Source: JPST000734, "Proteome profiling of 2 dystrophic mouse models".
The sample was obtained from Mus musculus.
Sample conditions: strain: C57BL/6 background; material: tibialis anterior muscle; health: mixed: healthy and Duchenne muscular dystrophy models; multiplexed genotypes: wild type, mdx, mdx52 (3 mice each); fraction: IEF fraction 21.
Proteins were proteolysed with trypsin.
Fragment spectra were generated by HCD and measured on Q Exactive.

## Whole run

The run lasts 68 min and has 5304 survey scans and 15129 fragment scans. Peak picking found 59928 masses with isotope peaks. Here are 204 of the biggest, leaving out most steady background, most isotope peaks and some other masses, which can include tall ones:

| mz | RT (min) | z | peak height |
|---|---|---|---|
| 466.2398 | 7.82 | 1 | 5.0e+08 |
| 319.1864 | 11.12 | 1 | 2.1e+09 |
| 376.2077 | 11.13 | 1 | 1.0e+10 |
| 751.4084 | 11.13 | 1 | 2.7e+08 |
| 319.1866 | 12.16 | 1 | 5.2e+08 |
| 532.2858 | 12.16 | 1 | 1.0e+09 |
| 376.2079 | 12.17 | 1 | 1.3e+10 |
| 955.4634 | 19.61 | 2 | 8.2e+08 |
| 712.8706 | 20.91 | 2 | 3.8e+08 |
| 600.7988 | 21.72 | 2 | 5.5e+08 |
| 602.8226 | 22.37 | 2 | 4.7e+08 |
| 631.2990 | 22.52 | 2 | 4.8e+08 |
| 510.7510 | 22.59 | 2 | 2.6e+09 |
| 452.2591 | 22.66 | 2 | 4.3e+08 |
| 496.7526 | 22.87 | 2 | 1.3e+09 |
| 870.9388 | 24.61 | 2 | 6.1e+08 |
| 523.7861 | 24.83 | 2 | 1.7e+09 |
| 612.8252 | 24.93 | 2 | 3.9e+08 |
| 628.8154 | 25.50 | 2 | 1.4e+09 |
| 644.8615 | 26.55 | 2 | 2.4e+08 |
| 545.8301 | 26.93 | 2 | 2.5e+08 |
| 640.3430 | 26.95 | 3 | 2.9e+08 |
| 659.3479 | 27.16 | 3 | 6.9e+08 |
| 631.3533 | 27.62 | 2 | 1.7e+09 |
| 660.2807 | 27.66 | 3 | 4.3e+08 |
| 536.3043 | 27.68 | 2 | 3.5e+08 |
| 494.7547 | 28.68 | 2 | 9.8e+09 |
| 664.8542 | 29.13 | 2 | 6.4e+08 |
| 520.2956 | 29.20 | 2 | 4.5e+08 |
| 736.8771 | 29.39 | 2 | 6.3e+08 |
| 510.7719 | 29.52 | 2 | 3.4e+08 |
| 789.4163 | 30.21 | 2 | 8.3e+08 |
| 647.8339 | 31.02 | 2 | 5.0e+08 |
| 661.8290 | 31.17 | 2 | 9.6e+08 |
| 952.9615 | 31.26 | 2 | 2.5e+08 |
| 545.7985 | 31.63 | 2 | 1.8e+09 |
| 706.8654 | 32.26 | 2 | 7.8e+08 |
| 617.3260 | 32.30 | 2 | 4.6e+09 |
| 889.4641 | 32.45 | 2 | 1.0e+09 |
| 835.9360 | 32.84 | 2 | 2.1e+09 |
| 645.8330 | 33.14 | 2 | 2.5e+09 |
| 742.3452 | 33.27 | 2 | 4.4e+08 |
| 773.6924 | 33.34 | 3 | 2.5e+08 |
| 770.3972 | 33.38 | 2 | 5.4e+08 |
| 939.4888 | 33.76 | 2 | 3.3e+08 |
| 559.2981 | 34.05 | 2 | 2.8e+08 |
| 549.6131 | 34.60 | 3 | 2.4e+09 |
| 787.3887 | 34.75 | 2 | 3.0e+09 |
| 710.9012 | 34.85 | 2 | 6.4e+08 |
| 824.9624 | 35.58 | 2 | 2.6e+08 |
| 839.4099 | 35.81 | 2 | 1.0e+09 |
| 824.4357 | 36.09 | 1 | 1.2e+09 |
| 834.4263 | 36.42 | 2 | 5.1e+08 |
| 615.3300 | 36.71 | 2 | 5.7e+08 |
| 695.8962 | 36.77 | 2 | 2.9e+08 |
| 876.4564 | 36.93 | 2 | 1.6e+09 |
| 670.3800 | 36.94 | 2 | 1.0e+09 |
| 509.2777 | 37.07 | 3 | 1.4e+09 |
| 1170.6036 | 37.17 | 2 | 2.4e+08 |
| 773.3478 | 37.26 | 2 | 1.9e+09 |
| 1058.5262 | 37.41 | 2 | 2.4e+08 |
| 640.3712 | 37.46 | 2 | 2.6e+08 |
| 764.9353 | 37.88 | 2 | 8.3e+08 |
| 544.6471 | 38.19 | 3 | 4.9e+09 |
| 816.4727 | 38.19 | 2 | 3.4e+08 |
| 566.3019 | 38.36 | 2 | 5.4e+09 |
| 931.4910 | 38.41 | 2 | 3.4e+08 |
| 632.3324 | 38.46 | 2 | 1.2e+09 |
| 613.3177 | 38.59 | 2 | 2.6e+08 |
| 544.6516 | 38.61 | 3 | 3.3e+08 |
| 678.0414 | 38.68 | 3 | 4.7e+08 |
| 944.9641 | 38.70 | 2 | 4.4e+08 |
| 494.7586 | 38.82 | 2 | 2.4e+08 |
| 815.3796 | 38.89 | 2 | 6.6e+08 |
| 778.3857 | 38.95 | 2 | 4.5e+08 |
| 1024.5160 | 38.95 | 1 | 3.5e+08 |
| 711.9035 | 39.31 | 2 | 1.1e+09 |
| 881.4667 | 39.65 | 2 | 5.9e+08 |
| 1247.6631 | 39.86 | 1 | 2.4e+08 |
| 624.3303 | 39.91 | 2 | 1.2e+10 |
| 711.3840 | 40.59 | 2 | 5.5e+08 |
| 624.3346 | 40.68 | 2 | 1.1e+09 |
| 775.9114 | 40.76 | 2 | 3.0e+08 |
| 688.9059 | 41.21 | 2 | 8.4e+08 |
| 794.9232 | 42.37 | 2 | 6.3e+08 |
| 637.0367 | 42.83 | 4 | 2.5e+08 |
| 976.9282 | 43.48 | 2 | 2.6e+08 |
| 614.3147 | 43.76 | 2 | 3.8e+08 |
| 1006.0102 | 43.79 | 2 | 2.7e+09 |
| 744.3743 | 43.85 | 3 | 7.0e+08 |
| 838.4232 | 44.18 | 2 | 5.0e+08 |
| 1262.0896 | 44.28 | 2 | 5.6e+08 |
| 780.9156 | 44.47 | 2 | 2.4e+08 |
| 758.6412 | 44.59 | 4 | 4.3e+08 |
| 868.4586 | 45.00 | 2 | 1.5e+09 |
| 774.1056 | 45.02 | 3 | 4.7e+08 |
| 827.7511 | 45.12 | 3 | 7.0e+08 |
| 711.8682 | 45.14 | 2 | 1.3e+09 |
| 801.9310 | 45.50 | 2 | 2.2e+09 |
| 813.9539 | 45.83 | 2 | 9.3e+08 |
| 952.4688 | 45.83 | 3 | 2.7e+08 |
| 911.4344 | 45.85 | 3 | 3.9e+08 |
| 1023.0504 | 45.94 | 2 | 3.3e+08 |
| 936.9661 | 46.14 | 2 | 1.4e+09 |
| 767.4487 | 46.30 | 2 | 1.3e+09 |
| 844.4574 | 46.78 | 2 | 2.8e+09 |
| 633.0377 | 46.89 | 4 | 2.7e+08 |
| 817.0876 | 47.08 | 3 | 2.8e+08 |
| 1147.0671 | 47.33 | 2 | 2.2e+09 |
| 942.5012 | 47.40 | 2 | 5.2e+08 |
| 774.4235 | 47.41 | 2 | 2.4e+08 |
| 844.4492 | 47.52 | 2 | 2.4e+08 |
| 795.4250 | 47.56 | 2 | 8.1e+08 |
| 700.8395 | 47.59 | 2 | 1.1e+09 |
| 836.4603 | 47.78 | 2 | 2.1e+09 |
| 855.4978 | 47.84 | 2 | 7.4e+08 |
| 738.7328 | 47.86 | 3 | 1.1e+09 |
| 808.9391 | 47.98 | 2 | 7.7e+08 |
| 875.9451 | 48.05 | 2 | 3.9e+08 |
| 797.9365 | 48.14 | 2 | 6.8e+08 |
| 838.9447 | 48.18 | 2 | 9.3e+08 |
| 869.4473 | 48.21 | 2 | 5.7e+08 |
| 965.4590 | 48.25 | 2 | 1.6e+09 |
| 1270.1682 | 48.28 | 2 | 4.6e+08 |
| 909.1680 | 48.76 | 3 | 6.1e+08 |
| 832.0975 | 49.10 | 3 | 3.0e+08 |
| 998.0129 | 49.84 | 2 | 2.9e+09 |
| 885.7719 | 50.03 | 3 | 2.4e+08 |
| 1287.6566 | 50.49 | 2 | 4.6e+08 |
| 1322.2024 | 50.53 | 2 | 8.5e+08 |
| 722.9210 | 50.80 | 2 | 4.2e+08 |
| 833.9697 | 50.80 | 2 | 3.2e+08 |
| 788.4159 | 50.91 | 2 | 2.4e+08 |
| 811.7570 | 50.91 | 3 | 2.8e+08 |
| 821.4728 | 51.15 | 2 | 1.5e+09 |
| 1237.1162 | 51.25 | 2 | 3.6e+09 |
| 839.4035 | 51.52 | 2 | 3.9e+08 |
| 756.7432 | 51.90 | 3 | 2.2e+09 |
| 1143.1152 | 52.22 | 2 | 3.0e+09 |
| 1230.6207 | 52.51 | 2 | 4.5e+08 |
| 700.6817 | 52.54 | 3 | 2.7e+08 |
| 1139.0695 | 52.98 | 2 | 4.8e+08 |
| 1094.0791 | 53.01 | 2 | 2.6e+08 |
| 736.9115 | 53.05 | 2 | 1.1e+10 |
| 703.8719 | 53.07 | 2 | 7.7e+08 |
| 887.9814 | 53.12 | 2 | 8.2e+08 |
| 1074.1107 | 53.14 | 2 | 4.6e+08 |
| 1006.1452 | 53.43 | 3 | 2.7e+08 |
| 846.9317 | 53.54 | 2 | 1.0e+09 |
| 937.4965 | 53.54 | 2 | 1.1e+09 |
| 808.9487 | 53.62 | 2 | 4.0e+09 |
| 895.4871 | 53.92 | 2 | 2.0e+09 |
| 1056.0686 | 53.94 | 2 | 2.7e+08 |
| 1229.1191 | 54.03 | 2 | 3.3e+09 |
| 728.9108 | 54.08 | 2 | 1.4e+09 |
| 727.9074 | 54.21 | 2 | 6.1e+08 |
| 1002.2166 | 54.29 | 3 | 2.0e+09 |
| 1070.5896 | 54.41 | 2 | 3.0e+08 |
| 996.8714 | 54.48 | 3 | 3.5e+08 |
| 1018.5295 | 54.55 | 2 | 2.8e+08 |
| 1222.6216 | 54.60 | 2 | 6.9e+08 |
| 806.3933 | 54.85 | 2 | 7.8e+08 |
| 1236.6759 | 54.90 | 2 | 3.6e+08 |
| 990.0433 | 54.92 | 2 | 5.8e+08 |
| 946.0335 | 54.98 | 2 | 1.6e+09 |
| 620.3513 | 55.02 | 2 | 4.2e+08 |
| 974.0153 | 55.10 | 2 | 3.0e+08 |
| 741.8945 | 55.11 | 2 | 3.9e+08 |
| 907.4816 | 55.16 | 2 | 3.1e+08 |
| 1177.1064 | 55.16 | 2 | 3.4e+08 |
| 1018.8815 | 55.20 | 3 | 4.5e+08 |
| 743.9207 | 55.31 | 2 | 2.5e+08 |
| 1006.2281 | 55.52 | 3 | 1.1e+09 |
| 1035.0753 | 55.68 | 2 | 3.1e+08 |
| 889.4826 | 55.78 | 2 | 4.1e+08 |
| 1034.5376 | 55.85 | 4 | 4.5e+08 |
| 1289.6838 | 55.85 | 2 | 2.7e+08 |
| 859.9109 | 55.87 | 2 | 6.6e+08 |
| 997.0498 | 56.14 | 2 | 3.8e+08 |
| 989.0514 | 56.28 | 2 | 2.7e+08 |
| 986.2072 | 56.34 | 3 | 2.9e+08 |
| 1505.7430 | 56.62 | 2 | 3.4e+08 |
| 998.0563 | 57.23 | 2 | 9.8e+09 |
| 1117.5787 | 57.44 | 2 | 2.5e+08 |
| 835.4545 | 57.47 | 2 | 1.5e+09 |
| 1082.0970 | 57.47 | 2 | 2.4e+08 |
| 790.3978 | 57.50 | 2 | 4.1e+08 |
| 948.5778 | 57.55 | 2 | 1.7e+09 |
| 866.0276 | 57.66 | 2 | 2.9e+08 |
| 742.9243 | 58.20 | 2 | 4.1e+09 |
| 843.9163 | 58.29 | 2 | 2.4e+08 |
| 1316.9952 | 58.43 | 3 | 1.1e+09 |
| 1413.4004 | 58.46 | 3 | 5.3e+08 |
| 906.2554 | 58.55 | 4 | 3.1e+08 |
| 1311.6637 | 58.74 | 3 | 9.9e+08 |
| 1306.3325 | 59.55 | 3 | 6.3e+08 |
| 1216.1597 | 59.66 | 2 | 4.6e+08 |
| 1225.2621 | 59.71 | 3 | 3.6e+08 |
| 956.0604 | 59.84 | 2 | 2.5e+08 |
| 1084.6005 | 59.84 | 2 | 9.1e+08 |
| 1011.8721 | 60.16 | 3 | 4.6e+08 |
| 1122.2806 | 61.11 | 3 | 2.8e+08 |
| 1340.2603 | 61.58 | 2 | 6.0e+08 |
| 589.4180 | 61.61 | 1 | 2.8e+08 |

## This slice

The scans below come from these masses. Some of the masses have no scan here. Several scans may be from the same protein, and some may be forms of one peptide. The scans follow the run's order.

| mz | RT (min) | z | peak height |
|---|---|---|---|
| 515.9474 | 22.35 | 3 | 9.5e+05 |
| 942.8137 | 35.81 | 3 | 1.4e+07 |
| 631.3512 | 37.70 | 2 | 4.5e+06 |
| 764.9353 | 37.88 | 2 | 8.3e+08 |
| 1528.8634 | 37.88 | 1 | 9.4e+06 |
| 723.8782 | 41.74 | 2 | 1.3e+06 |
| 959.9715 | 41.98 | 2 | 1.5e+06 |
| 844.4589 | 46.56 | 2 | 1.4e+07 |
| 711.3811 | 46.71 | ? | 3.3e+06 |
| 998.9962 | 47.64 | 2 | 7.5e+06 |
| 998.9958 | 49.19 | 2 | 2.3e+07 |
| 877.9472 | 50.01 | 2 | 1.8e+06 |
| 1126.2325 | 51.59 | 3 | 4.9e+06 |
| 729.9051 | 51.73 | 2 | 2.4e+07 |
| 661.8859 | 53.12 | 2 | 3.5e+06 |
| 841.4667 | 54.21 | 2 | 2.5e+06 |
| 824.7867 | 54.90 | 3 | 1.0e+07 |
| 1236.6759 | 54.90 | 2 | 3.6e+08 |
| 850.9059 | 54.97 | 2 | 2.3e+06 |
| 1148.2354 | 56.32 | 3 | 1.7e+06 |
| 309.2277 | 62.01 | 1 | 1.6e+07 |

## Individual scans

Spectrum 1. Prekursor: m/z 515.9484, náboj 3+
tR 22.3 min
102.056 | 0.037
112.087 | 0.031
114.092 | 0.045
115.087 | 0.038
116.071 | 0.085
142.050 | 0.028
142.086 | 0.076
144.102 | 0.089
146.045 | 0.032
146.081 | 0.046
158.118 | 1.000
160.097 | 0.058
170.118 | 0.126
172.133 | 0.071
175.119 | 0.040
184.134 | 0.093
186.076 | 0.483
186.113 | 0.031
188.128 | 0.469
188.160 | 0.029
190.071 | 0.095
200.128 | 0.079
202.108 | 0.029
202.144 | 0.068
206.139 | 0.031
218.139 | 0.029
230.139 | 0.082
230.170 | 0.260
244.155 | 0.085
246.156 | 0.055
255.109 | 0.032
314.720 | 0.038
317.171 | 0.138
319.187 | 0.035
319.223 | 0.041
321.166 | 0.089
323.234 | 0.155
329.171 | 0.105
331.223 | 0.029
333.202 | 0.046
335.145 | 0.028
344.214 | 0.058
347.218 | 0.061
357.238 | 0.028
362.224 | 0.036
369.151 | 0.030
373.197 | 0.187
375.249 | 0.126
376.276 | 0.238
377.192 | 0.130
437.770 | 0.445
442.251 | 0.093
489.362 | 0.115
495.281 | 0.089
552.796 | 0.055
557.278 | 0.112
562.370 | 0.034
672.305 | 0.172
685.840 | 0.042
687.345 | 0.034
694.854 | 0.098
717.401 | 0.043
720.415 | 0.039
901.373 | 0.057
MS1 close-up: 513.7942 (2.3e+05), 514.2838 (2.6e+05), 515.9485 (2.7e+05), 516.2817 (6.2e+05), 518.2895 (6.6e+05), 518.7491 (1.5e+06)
Candidates:
1. (+229.16)-PDDDGGDRIK(+229.16): 0.99
Source protein: Titin (Ttn, A2ASS6)
What each peak is: imm. R-NH3 112.087; whole tag 230.170; y3-NH3^2+ 314.720; y3^2+ 323.234; y1 376.276; y6^2+ 437.770; b2 442.251; y2 489.362; y7^2+ 495.281; y8^2+ 552.796; b3 557.278; b4 672.305; b7 901.373

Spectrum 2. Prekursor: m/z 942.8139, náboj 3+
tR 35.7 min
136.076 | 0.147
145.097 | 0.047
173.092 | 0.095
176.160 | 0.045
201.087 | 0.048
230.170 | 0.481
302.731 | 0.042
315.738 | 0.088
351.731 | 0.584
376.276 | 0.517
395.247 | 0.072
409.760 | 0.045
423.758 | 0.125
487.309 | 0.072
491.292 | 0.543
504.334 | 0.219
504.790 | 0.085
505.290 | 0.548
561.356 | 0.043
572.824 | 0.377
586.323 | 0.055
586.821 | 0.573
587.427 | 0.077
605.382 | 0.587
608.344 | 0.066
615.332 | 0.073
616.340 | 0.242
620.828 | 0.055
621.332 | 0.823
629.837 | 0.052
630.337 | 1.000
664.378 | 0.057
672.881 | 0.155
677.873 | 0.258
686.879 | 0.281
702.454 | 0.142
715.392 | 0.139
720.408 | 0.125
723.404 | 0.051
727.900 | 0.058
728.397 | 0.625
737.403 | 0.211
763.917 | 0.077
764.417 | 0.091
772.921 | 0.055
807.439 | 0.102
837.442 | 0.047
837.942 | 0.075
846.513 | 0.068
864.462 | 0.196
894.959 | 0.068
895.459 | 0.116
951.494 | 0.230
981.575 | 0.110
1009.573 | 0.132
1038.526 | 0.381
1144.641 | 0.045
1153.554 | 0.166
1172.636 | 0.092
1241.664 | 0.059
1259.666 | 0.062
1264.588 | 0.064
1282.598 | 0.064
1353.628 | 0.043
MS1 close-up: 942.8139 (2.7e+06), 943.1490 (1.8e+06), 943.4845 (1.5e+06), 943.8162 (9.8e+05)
Candidates:
1. (+229.16)-K(+229.16)DSGYYSLTAEN(+0.98)SSGSDTQK(+229.16): 0.99
Source protein: Titin (Ttn, A2ASS6)
What each peak is: imm. Y 136.076; int. TA-CO 145.097; int. TA 173.092; int. AE 201.087; whole tag 230.170; b2^2+ 351.731; y1 376.276; b3^2+ 395.247; b4^2+ 423.758; y2-NH3 487.309; y2 504.334; b5^2+ 505.290; b6^2+ 586.821; b1 587.427; y3 605.382; b7-H2O^2+ 621.332; b7^2+ 630.337; b8-H2O^2+ 677.873; b8^2+ 686.879; b2 702.454; y4 720.408; b9-H2O^2+ 728.397; b9^2+ 737.403; b10-H2O^2+ 763.917; b10-H2O^2+ M+1 764.417; b10^2+ 772.921; y5 807.439; b11^2+ 837.442; b11^2+ M+1 837.942; b4 846.513; y6 864.462; b12^2+ 894.959; b12^2+ M+1 895.459; y7 951.494; a5 981.575; b5 1009.573; y8 1038.526; a6 1144.641; y9 1153.554; b6 1172.636; b7-H2O 1241.664; b7 1259.666; y10-H2O 1264.588; y10 1282.598; y11 1353.628

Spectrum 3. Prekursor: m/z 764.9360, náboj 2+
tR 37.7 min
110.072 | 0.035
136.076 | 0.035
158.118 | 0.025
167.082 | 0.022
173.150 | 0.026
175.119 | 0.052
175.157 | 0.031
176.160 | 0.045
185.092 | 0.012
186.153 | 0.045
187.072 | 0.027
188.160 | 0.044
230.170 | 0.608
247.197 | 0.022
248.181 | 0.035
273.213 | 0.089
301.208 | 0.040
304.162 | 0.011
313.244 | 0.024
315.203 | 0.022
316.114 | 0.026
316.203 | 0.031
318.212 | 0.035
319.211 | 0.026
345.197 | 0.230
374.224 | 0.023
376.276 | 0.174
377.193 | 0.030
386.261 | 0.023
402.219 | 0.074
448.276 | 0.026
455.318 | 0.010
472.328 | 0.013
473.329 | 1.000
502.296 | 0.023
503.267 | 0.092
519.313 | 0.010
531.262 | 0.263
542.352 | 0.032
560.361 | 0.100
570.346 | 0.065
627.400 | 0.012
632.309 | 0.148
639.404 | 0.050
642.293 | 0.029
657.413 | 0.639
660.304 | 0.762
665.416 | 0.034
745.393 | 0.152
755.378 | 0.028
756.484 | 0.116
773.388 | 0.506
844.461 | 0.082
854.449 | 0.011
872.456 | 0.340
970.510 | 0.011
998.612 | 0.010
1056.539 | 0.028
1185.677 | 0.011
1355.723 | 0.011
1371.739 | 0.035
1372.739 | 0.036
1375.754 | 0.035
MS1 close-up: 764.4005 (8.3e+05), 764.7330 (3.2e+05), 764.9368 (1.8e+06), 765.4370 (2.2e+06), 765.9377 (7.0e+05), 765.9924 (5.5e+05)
Candidates:
1. (+229.16)-DGEEIVPSPK(+229.16): 0.99
Source protein: Titin (Ttn, A2ASS6)
What each peak is: int. PS-H2O 167.082; int. PS 185.092; int. GE 187.072; whole tag 230.170; int. GEE 316.114; b1 345.197; a2 374.224; y1 376.276; b2 402.219; y2-H2O 455.318; y2 473.329; a3 503.267; b3 531.262; y3-H2O 542.352; y3 560.361; a4 632.309; y4-H2O 639.404; b4-H2O 642.293; y4 657.413; b4 660.304; a5 745.393; b5-H2O 755.378; y5 756.484; b5 773.388; a6 844.461; b6-H2O 854.449; b6 872.456; y7 998.612; b8 1056.539

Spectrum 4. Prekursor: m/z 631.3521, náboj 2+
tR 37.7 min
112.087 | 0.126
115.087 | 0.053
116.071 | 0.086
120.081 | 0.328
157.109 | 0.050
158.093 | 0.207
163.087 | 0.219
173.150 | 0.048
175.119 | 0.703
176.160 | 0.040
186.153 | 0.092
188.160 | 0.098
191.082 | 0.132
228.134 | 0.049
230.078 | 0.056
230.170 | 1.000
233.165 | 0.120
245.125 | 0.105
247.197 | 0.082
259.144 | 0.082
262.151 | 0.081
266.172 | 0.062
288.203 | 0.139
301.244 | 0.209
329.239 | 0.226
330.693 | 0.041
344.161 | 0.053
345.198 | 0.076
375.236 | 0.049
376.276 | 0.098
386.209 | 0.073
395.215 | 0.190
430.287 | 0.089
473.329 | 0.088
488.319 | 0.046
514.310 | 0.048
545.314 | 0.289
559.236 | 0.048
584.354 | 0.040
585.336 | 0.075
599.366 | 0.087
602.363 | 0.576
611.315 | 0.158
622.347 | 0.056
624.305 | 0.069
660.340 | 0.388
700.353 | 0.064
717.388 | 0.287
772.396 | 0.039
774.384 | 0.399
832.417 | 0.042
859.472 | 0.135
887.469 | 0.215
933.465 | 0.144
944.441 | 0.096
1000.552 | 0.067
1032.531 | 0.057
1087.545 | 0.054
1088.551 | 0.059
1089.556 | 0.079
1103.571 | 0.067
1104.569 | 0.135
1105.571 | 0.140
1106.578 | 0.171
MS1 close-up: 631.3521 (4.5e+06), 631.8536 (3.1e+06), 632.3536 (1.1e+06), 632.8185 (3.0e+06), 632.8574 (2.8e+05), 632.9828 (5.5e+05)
Candidates:
1. (+229.16)-VTN(+0.98)DNLLSR: 0.99
Source protein: Titin (Ttn, A2ASS6)
What each peak is: imm. R-NH3 112.087; y1-H2O 157.109; y1-NH3 158.093; y1 175.119; int. NL 228.134; int. DN 230.078; whole tag 230.170; y2-NH3 245.125; y2 262.151; a1 301.244; b1 329.239; y3 375.236; b2 430.287; y4 488.319; b3 545.314; y5-H2O 584.354; y5-NH3 585.336; y5 602.363; p-H2O^2+ 622.347; b4 660.340; y6 717.388; b5 774.384; y7 832.417; a6 859.472; b6 887.469; y8 933.465; b7 1000.552

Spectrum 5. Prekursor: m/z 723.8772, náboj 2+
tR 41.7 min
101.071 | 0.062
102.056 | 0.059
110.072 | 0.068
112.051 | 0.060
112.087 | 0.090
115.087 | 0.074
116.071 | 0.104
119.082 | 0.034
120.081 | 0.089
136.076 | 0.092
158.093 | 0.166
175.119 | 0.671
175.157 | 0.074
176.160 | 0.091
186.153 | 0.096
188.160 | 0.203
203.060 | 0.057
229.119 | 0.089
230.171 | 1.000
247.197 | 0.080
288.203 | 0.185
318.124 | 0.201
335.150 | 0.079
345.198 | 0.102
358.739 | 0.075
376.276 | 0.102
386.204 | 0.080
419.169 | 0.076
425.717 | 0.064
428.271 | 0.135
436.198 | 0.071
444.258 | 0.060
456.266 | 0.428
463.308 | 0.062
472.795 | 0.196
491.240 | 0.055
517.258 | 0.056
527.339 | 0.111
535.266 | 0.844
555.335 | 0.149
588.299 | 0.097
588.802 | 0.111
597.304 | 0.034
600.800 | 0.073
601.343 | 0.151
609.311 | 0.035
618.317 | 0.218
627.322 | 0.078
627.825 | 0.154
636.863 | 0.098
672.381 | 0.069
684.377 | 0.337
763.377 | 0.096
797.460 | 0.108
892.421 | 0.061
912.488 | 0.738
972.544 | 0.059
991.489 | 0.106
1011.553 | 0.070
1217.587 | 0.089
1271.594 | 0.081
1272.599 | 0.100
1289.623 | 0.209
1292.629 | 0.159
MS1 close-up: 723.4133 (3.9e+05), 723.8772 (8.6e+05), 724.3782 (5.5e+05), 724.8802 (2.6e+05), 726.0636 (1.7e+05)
Candidates:
1. (+229.16)-PEVELDVTC(+57.02)R: 0.99
Source protein: Titin (Ttn, A2ASS6)
What each peak is: imm. E 102.056; imm. R-NH3 112.087; y1-NH3 158.093; y1 175.119; int. EV 229.119; whole tag 230.171; y2-NH3 318.124; y2 335.150; y3-NH3 419.169; a2 428.271; y3 436.198; b2 456.266; y4-H2O 517.258; a3 527.339; y4 535.266; b3 555.335; b4 684.377; y6 763.377; b5 797.460; y7 892.421; b6 912.488; y8 991.489; b7 1011.553

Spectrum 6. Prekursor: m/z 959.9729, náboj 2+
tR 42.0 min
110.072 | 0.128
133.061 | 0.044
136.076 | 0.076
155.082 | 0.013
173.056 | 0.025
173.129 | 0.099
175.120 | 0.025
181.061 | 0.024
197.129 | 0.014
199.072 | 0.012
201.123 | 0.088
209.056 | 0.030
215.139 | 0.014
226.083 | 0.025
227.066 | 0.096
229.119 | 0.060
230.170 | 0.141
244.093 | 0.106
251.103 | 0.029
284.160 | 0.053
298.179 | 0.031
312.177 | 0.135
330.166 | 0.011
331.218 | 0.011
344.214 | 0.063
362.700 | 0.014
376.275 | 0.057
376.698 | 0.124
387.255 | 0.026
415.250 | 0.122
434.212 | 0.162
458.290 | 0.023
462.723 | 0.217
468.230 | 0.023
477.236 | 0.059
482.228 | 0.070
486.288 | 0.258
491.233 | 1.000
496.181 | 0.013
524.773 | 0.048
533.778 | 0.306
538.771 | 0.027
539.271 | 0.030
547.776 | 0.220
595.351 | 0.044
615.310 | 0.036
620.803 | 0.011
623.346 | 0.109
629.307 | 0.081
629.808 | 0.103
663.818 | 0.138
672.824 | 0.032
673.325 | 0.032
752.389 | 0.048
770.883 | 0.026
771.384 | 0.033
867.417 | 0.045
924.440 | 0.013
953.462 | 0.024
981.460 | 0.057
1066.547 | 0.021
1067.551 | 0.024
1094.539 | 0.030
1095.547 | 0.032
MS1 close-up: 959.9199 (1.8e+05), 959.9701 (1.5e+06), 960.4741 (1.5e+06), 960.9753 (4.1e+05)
Candidates:
1. (+229.16)-NAAHEDGGIYSLTVEN: 0.99
Source protein: Titin (Ttn, A2ASS6)
What each peak is: imm. H 110.072; y1 133.061; imm. Y 136.076; int. DG 173.056; int. SL-CO 173.129; int. LT-H2O 197.129; int. SL 201.123; int. LT 215.139; int. VE 229.119; whole tag 230.170; y2-H2O 244.093; int. YS 251.103; int. TVE 330.166; b1 344.214; a2 387.255; b2 415.250; a3 458.290; b8-H2O^2+ 482.228; b3 486.288; b8^2+ 491.233; b9-H2O^2+ 538.771; b9-H2O^2+ M+1 539.271; b9^2+ 547.776; a4 595.351; b4 623.346; b10^2+ 629.307; b10^2+ M+1 629.808; b11-H2O^2+ 663.818; b11^2+ 672.824; b11^2+ M+1 673.325; b5 752.389; b13-H2O^2+ 770.883; b13-H2O^2+ M+1 771.384; b6 867.417; b7 924.440; a8 953.462; b8 981.460; a9 1066.547; a9 M+1 1067.551; b9 1094.539; b9 M+1 1095.547

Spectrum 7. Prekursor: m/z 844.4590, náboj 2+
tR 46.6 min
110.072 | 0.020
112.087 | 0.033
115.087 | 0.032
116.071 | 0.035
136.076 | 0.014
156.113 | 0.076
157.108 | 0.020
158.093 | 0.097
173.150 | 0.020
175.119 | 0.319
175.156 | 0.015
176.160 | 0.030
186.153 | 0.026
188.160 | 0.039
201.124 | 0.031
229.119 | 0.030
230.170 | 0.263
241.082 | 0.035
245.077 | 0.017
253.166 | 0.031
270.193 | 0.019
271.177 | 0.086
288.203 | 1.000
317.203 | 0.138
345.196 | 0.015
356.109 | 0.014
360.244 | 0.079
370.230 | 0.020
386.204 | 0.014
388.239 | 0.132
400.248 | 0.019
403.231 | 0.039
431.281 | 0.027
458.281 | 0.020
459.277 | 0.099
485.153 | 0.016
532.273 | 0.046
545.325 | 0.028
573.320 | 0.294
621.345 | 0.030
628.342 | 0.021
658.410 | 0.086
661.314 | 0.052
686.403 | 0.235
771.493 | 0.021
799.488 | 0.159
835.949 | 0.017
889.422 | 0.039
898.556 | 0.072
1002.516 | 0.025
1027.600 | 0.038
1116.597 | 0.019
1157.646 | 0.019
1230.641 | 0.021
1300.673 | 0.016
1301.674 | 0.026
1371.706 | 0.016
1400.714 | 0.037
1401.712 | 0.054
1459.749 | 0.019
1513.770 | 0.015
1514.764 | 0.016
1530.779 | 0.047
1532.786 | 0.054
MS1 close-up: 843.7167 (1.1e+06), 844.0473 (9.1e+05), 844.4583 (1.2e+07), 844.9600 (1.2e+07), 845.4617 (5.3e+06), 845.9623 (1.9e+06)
Candidates:
1. (+229.16)-SAANLIVEEEDLR: 0.99
Source protein: Titin (Ttn, A2ASS6)
What each peak is: imm. R-NH3 112.087; y1-H2O 157.108; y1-NH3 158.093; y1 175.119; int. VE-CO 201.124; int. VE 229.119; whole tag 230.170; int. ED 245.077; y2-H2O 270.193; y2-NH3 271.177; y2 288.203; b1 317.203; a2 360.244; b2-H2O 370.230; y3-NH3 386.204; b2 388.239; y3 403.231; a3 431.281; b3 459.277; y4 532.273; a4 545.325; b4 573.320; a5 658.410; y5 661.314; b5 686.403; a6 771.493; b6 799.488; p-NH3^2+ 835.949; y7 889.422; b7 898.556; y8 1002.516; b8 1027.600; y11 1300.673; y11 M+1 1301.674; y12 1371.706; b11 1400.714; b11 M+1 1401.712

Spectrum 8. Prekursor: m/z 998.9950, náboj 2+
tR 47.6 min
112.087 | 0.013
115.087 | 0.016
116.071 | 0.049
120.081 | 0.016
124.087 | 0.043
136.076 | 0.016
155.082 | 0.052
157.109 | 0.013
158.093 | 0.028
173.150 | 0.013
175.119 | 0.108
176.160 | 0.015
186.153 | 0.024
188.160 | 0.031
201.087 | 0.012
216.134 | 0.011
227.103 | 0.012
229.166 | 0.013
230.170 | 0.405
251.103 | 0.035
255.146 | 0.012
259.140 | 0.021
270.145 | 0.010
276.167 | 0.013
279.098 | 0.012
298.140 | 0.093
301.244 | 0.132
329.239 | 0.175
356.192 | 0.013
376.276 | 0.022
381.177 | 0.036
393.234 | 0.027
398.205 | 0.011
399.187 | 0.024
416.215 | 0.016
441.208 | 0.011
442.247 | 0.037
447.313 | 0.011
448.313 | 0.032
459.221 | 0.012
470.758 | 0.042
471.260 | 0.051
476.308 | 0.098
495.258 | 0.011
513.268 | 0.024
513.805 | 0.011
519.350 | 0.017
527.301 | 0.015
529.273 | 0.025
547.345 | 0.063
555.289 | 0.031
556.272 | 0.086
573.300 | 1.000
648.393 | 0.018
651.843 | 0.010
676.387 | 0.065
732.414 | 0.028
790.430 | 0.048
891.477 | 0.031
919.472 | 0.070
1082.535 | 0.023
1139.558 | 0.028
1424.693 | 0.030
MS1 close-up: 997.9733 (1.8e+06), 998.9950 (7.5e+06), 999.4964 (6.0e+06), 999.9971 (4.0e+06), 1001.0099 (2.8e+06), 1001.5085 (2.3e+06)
Candidates:
1. (+229.16)-VFAENEYGIGDPGE(+14.02)TR: 0.85
2. something else: 0.15
Source protein: Titin (Ttn, A2ASS6)
What each peak is: imm. R-NH3 112.087; imm. F 120.081; imm. Y 136.076; int. PG 155.082; y1-H2O 157.109; y1-NH3 158.093; y1 175.119; int. AE 201.087; whole tag 230.170; y2-NH3 259.140; y2 276.167; int. PGE(+14.02) 298.140; a1 301.244; b1 329.239; int. PGE(+14.02)T 399.187; a2 448.313; y4-NH3 459.221; b2 476.308; a3 519.350; b3 547.345; y5-H2O 555.289; y5-NH3 556.272; y5 573.300; a4 648.393; b4 676.387; b5 790.430; a6 891.477; b6 919.472; b7 1082.535; b8 1139.558; b11 1424.693

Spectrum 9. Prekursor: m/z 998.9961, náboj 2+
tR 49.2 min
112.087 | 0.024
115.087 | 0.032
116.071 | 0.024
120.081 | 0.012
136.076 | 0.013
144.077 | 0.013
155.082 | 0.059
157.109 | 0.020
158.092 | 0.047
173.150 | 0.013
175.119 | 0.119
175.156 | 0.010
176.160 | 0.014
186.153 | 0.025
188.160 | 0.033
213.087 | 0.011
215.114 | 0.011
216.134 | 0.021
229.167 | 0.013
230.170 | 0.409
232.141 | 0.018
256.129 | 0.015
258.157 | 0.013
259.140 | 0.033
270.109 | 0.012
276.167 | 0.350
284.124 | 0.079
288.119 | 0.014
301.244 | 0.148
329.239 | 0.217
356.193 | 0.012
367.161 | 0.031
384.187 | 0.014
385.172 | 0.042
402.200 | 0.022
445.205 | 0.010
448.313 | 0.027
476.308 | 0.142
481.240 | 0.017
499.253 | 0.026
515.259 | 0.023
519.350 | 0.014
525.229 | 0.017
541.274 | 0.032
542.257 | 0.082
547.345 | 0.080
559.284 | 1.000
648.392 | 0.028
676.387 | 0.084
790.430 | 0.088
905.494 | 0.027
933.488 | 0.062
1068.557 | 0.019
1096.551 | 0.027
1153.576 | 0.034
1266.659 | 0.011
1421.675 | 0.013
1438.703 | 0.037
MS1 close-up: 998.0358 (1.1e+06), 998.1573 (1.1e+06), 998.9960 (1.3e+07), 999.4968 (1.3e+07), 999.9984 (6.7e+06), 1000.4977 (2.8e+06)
The same precursor as scan 8, but 2 min later. A modification may sit on another residue here, which would move the fragments between the two sites. Recurring here: scan 8's b1, b2, b3, b4, b5, y1 and y2.
Candidates:
1. (+229.16)-VFAENE(+14.02)YGIGDPGETR: 0.90
Source protein: Titin (Ttn, A2ASS6)
What each peak is: imm. R-NH3 112.087; imm. F 120.081; imm. Y 136.076; int. PG 155.082; y1-H2O 157.109; y1-NH3 158.092; y1 175.119; int. DP 213.087; whole tag 230.170; y2-H2O 258.157; y2-NH3 259.140; int. GDP 270.109; y2 276.167; int. PGE 284.124; int. GET 288.119; a1 301.244; b1 329.239; int. PGET 385.172; y4-NH3 445.205; a2 448.313; b2 476.308; a3 519.350; y5-H2O 541.274; y5-NH3 542.257; b3 547.345; y5 559.284; a4 648.392; b4 676.387; b5 790.430; a6 905.494; b6 933.488; a7 1068.557; b7 1096.551; b8 1153.576; b9 1266.659; b11-NH3 1421.675; b11 1438.703

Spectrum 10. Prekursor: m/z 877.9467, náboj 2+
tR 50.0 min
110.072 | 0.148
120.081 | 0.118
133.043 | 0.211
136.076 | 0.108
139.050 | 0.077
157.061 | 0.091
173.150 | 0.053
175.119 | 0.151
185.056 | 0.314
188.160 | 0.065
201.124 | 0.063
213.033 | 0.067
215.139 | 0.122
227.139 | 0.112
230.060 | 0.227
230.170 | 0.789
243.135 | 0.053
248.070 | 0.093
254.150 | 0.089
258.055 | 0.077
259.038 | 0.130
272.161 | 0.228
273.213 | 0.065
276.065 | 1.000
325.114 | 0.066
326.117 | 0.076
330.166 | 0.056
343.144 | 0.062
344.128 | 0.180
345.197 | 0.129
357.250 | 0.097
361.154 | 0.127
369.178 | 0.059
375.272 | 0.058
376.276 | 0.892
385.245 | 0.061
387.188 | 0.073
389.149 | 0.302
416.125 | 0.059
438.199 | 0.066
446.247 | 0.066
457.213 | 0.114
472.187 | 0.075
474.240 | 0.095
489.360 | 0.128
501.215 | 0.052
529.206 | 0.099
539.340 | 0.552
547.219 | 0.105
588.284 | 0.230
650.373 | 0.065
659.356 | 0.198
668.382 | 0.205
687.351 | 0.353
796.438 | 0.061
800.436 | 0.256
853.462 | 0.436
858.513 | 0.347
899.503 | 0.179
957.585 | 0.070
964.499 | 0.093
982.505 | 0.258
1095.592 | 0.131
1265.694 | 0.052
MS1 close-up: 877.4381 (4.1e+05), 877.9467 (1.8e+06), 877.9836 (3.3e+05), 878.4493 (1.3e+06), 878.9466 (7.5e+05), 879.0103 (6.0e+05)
Candidates:
1. C(+57.02)DITGLIEGQEYK(+229.16): 0.99
Source protein: Titin (Ttn, A2ASS6)
What each peak is: a1 133.043; imm. Y 136.076; int. IT 215.139; whole tag 230.170; int. IE 243.135; a2 248.070; int. ITG-H2O 254.150; b2-H2O 258.055; int. ITG 272.161; b2 276.065; int. DIT 330.166; a3 361.154; y1 376.276; int. ITGL 385.245; int. DITG 387.188; b3 389.149; b4-H2O 472.187; b5-H2O 529.206; y2 539.340; b5 547.219; y3-H2O 650.373; y3 668.382; y4 796.438; y5 853.462; y6-H2O 964.499; y6 982.505; y7 1095.592; y9 1265.694

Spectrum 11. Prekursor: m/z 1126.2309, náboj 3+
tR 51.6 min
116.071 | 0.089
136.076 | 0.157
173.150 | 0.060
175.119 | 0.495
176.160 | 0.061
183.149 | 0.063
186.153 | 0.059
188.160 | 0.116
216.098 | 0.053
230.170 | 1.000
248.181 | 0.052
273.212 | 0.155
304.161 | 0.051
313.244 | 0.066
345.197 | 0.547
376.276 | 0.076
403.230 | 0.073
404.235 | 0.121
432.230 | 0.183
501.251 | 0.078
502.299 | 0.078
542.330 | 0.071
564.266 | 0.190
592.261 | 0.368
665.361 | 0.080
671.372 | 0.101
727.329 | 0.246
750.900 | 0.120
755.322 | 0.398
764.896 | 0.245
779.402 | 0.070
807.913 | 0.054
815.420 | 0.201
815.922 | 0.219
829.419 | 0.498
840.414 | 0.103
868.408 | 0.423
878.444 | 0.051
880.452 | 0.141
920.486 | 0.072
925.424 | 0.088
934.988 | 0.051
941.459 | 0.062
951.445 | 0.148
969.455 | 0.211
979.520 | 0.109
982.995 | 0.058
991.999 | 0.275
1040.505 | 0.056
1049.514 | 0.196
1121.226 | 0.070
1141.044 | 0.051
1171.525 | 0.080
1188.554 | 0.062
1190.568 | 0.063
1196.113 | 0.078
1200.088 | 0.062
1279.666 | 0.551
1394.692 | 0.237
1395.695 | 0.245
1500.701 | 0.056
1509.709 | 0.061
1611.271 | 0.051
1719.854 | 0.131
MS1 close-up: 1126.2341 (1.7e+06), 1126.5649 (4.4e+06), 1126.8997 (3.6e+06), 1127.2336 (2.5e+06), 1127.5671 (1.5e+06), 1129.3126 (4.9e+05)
Candidates:
1. (+229.16)-DSC(+57.02)YLTW(+15.99)K(+229.16)EPLDDGGSVVTNYVVER: 0.90
Source protein: Titin (Ttn, A2ASS6)
What each peak is: imm. Y 136.076; y1 175.119; int. TN 216.098; whole tag 230.170; y2 304.161; b1 345.197; y3 403.230; a2 404.235; b2 432.230; y4 502.299; a3 564.266; b3 592.261; y5 665.361; a4 727.329; b4 755.322; b8^2+ 764.896; y6 779.402; b9^2+ 829.419; a5 840.414; b5 868.408; y7 880.452; a6 941.459; b6-H2O 951.445; b6 969.455; y8 979.520; b12-H2O^2+ 982.995; b12^2+ 991.999; b13-H2O^2+ 1040.505; b13^2+ 1049.514; b16-H2O^2+ 1141.044; b7 1171.525; y19-NH3^2+ 1196.113; y12 1279.666; y13 1394.692; y13 M+1 1395.695; y14 1509.709; y16 1719.854

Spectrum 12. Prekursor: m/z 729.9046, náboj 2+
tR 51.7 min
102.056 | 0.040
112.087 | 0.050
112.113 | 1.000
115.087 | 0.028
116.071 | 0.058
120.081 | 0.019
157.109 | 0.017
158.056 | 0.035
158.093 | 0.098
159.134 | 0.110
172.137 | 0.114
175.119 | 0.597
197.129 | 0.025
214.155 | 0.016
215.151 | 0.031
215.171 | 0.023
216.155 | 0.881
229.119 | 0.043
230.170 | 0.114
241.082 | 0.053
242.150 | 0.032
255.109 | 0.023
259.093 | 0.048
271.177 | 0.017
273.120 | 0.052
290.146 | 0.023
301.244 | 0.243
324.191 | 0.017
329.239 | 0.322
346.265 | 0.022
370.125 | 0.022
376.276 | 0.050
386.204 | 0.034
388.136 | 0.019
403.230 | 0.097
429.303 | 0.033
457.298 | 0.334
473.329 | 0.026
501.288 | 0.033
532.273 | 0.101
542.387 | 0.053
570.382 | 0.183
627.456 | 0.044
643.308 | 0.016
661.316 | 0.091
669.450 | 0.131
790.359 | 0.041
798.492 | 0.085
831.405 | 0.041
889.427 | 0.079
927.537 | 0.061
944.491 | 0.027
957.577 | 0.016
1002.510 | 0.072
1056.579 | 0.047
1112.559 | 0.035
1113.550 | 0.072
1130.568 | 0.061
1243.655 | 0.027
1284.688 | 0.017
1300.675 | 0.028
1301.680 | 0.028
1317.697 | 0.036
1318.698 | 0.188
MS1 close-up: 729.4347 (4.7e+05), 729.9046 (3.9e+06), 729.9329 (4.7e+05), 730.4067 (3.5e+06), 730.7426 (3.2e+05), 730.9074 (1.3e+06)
Compared with scan 7, this peptide measures about 229.11 Da lighter. The peaks in common include that scan's y1, y3, y4, y5, y7 and y8. Moved by the same mass: that scan's b5 to 457.298 (b2 here), b6 to 570.382 (b3 here), b7 to 669.450 (b4 here), b8 to 798.492 (b5 here).
Candidates:
1. (+229.16)-NLIVEEEDLR: 0.60
2. (+229.16)-NLIVEEELDR: 0.40
Two adjacent residues could be the other way round.
Source protein: Titin (Ttn, A2ASS6), if the peptide is right
What each peak is for the first candidate: imm. E 102.056; imm. R-NH3 112.087; y1-H2O 157.109; y1-NH3 158.093; y1 175.119; whole tag 230.170; y2-NH3 271.177; int. EEE-H2O 370.125; y3-NH3 386.204; int. EEE 388.136; y3 403.230; a2 429.303; b2 457.298; y4 532.273; a3 542.387; b3 570.382; y5-H2O 643.308; y5 661.316; b4 669.450; y6 790.359; b5 798.492; y7 889.427; b6 927.537; y8 1002.510; b7 1056.579; b9 1284.688

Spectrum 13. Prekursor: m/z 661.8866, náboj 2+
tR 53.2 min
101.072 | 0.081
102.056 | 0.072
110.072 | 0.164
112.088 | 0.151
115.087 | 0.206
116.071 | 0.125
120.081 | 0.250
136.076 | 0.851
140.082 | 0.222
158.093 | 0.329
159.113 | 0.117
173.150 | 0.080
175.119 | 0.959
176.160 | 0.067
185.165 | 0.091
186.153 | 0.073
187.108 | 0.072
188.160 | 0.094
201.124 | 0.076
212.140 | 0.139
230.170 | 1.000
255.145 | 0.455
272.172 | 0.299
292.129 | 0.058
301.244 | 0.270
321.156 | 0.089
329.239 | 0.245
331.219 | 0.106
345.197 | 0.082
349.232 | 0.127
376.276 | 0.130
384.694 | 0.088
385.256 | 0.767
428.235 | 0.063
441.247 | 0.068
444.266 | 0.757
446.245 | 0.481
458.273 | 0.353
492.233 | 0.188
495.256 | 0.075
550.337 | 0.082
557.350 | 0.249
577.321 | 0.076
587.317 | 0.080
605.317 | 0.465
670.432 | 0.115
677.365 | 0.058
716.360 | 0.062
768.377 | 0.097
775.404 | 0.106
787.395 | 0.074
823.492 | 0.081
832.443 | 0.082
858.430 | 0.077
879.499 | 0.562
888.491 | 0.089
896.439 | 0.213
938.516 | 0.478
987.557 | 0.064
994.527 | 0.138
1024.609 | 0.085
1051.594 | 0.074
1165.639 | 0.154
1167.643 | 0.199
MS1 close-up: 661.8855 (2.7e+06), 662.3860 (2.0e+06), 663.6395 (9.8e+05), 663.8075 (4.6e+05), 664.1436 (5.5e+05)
Candidates:
1. (+229.16)-VDLIH(+15.99)DLPR: 0.90
Source protein: Titin (Ttn, A2ASS6)
What each peak is: imm. H 110.072; imm. R-NH3 112.088; y1-NH3 158.093; y1 175.119; whole tag 230.170; y2-NH3 255.145; y2 272.172; a1 301.244; b1 329.239; y3 385.256; b2 444.266; int. DLIH(+15.99) 495.256; b3 557.350; b4 670.432; b5 823.492; y7 879.499; b6 938.516; y8 994.527; b7 1051.594

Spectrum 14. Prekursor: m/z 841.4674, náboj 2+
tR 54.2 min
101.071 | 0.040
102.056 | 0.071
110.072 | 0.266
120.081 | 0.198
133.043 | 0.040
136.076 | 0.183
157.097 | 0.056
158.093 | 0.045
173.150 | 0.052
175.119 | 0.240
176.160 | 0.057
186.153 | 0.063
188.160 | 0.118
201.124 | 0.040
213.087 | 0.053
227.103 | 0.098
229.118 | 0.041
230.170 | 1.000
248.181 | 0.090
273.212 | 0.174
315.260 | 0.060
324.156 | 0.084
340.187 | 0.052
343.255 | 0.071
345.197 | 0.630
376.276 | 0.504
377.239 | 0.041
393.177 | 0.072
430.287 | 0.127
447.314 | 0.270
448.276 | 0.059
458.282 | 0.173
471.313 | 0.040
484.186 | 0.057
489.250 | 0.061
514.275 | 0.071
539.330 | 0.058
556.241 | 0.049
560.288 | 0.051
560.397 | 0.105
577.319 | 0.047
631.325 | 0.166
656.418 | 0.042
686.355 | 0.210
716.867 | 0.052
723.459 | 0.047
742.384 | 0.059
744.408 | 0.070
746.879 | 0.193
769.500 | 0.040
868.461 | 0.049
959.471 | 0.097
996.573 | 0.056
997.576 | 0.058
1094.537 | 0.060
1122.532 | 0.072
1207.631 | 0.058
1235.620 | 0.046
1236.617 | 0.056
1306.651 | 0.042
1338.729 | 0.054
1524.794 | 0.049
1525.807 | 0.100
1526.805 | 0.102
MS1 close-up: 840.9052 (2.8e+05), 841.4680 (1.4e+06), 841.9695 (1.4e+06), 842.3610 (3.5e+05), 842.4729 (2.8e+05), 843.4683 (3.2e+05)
Candidates:
1. (+229.16)-DLP(+15.99)DLC(+57.02)YLAK(+229.16): 0.75
2. something else: 0.25
Source protein: Titin (Ttn, A2ASS6), if the peptide is right
What each peak is: imm. C(cam) 133.043; imm. Y 136.076; whole tag 230.170; b1 345.197; y1 376.276; a2 430.287; y2 447.314; b2 458.282; y3 560.397; b4 686.355; y4 723.459; b6 959.471; y6 996.573; y6 M+1 997.576; a7 1094.537; b7 1122.532; y8-NH3 1207.631; b8 1235.620; b8 M+1 1236.617; b9 1306.651

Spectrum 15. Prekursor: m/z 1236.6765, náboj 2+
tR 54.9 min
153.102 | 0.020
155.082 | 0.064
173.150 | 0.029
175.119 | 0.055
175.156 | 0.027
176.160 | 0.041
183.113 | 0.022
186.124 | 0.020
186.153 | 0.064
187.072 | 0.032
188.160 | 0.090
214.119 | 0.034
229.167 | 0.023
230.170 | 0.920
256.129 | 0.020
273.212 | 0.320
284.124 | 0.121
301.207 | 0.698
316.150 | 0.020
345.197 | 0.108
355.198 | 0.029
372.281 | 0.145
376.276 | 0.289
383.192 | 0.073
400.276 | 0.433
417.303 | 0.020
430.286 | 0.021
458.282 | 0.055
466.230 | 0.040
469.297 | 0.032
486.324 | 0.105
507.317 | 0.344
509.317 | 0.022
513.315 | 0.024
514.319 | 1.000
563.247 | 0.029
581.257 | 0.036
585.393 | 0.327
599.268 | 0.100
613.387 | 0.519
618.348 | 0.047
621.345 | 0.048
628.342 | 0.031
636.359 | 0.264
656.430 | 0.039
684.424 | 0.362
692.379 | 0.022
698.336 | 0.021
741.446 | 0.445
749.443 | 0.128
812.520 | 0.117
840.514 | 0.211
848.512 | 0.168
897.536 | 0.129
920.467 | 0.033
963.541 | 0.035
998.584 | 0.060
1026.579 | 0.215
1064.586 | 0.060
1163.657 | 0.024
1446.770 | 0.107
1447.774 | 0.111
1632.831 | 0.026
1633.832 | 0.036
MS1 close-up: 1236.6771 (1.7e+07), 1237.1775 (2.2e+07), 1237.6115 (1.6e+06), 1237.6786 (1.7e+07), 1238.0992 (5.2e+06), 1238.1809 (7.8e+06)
Candidates:
1. (+229.16)-AVNVAGVGEPGEVTDVIEMK(+229.16): 0.99
Source protein: Titin (Ttn, A2ASS6)
What each peak is: int. PG 155.082; int. VN-CO 186.124; int. GE 187.072; int. VN 214.119; whole tag 230.170; a1 273.212; int. GEP 284.124; b1 301.207; int. VTD 316.150; a2 372.281; y1 376.276; int. VGEP 383.192; b2 400.276; a3 486.324; y2 507.317; b3 514.319; a4 585.393; int. PGEVTD 599.268; b4 613.387; y3-H2O 618.348; y3 636.359; a5 656.430; b5 684.424; b6 741.446; y4 749.443; a7 812.520; b7 840.514; y5 848.512; b8 897.536; y6 963.541; a9 998.584; b9 1026.579; y7 1064.586; y8 1163.657; y11 1446.770; y11 M+1 1447.774; y13 1632.831; y13 M+1 1633.832

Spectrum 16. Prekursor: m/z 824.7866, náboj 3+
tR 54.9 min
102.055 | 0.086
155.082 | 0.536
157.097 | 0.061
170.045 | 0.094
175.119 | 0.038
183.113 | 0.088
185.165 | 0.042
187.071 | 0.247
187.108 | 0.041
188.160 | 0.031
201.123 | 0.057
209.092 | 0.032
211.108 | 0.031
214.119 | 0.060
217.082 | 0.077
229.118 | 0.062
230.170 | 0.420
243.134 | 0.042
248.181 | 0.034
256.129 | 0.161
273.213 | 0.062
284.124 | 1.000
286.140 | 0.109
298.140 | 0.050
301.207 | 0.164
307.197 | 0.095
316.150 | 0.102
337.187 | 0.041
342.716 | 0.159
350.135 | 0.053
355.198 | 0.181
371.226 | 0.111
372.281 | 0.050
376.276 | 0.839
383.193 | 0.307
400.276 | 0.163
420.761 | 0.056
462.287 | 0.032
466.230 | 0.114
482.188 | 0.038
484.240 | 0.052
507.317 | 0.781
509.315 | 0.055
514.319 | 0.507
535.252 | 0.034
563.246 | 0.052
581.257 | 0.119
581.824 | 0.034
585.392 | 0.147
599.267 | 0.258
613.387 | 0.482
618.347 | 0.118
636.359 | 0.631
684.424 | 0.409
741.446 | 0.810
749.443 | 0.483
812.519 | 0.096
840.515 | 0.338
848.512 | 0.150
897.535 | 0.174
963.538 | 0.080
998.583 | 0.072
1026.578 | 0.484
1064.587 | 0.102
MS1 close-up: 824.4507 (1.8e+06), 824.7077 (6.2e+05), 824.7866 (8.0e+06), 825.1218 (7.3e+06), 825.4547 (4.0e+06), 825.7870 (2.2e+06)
The same neutral mass as scan 15, at another charge and at about the same time. Shared peaks include scan 15's b9, y1, y2, y3, y4, y5, y6 and y7.
Candidates:
1. (+229.16)-AVNVAGVGEPGEVTDVIEMK(+229.16): 0.99
Source protein: Titin (Ttn, A2ASS6)
What each peak is: imm. E 102.055; int. PG 155.082; int. GV 157.097; int. VT-H2O 183.113; int. GE 187.071; int. VT 201.123; int. EV-H2O 211.108; int. VN 214.119; int. TD 217.082; int. EV 229.118; whole tag 230.170; int. IE 243.134; a1 273.213; int. GEP 284.124; int. VGE 286.140; int. VTD-H2O 298.140; b1 301.207; int. VTD 316.150; a2 372.281; y1 376.276; int. VGEP 383.193; b2 400.276; int. PGEVT 484.240; y2 507.317; b3 514.319; a4 585.392; int. PGEVTD 599.267; b4 613.387; y3-H2O 618.347; y3 636.359; b5 684.424; b6 741.446; y4 749.443; a7 812.519; b7 840.515; y5 848.512; b8 897.535; y6 963.538; a9 998.583; b9 1026.578; y7 1064.587

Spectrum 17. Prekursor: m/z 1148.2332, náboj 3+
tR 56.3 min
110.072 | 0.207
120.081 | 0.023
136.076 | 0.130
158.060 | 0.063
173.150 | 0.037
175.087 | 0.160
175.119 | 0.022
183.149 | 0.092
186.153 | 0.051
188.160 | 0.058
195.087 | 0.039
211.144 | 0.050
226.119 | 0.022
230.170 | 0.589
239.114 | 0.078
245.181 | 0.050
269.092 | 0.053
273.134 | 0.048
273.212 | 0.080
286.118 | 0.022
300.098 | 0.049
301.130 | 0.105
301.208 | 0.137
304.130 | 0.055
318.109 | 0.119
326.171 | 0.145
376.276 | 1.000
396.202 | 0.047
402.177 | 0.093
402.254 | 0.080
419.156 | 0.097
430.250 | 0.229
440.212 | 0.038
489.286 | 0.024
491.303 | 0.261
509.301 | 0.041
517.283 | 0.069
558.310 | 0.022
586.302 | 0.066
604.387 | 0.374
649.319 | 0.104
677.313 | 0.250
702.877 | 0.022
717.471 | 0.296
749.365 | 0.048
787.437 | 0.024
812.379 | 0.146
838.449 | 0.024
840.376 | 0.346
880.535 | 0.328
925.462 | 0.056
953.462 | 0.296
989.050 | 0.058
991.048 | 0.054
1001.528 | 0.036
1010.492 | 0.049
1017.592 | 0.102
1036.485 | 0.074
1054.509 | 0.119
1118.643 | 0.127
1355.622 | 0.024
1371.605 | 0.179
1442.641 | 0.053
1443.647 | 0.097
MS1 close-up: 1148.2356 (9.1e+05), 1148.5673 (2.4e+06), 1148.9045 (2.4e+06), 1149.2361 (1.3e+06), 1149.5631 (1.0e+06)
Candidates:
1. (+229.16)-AESC(+57.02)YLTW(+15.99)DAPLDNGGSEITHYIIDK(+229.16): 0.70
2. something else: 0.30
Source protein: Titin (Ttn, A2ASS6), if the peptide is right
What each peak is: imm. H 110.072; imm. Y 136.076; int. PL-CO 183.149; int. PL 211.144; whole tag 230.170; int. TH 239.114; int. HY-CO 273.134; a1 273.212; int. TW(+15.99)-H2O 286.118; int. HY 301.130; b1 301.208; int. TW(+15.99) 304.130; int. W(+15.99)D 318.109; int. PLD 326.171; y1 376.276; int. THY 402.177; a2 402.254; int. TW(+15.99)D 419.156; b2 430.250; int. PLDN 440.212; a3 489.286; y2 491.303; y6^2+ 509.301; b3 517.283; y3 604.387; a4 649.319; b4 677.313; y4 717.471; a5 812.379; y13^2+ 838.449; b5 840.376; y5 880.535; a6 925.462; b6 953.462; y6 1017.592; b7 1054.509; y7 1118.643; b9 1371.605; b10 1442.641

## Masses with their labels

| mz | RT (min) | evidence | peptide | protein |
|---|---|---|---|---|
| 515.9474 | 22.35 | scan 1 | (+229.16)-PDDDGGDRIK(+229.16) | Ttn |
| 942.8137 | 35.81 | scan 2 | (+229.16)-K(+229.16)DSGYYSLTAEN(+0.98)SSGSDTQK(+229.16) | Ttn |
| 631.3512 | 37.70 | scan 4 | (+229.16)-VTN(+0.98)DNLLSR | Ttn |
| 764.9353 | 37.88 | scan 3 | (+229.16)-DGEEIVPSPK(+229.16) | Ttn |
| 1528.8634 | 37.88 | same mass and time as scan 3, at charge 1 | (+229.16)-DGEEIVPSPK(+229.16) | Ttn |
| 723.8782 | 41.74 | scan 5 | (+229.16)-PEVELDVTC(+57.02)R | Ttn |
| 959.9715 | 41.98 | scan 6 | (+229.16)-NAAHEDGGIYSLTVEN | Ttn |
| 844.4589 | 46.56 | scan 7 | (+229.16)-SAANLIVEEEDLR | Ttn |
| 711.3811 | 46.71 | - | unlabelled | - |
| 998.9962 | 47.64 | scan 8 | (+229.16)-VFAENEYGIGDPGE(+14.02)TR | Ttn |
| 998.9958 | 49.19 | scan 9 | (+229.16)-VFAENE(+14.02)YGIGDPGETR | Ttn |
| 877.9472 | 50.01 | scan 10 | C(+57.02)DITGLIEGQEYK(+229.16) | Ttn |
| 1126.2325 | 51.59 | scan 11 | (+229.16)-DSC(+57.02)YLTW(+15.99)K(+229.16)EPLDDGGSVVTNYVVER | Ttn |
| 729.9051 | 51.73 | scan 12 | (+229.16)-NLIVEEEDLR (uncertain) | Ttn, if the peptide is right |
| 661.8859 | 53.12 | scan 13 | (+229.16)-VDLIH(+15.99)DLPR | Ttn |
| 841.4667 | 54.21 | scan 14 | (+229.16)-DLP(+15.99)DLC(+57.02)YLAK(+229.16) (uncertain) | Ttn, if the peptide is right |
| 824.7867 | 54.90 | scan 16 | (+229.16)-AVNVAGVGEPGEVTDVIEMK(+229.16) | Ttn |
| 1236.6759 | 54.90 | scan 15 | (+229.16)-AVNVAGVGEPGEVTDVIEMK(+229.16) | Ttn |
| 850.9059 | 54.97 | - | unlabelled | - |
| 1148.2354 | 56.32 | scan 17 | (+229.16)-AESC(+57.02)YLTW(+15.99)DAPLDNGGSEITHYIIDK(+229.16) (uncertain) | Ttn, if the peptide is right |
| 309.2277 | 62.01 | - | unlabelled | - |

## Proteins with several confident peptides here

- Scans 1, 2, 3, 4, 5, 6, 7, 8, 9, 10, 11, 13, 15 and 16: 12 peptides of Titin (Ttn, A2ASS6). These scans cover residues 13486-13495, 14512-14524, 17043-17055, 17724-17733, 18286-18305, 18555-18563, 19067-19082, 19113-19137, 19695-19704, 19744-19752, 20753-20772 and 21649-21664 of its 35213 residues. Scans 12, 14 and 17 may belong here too.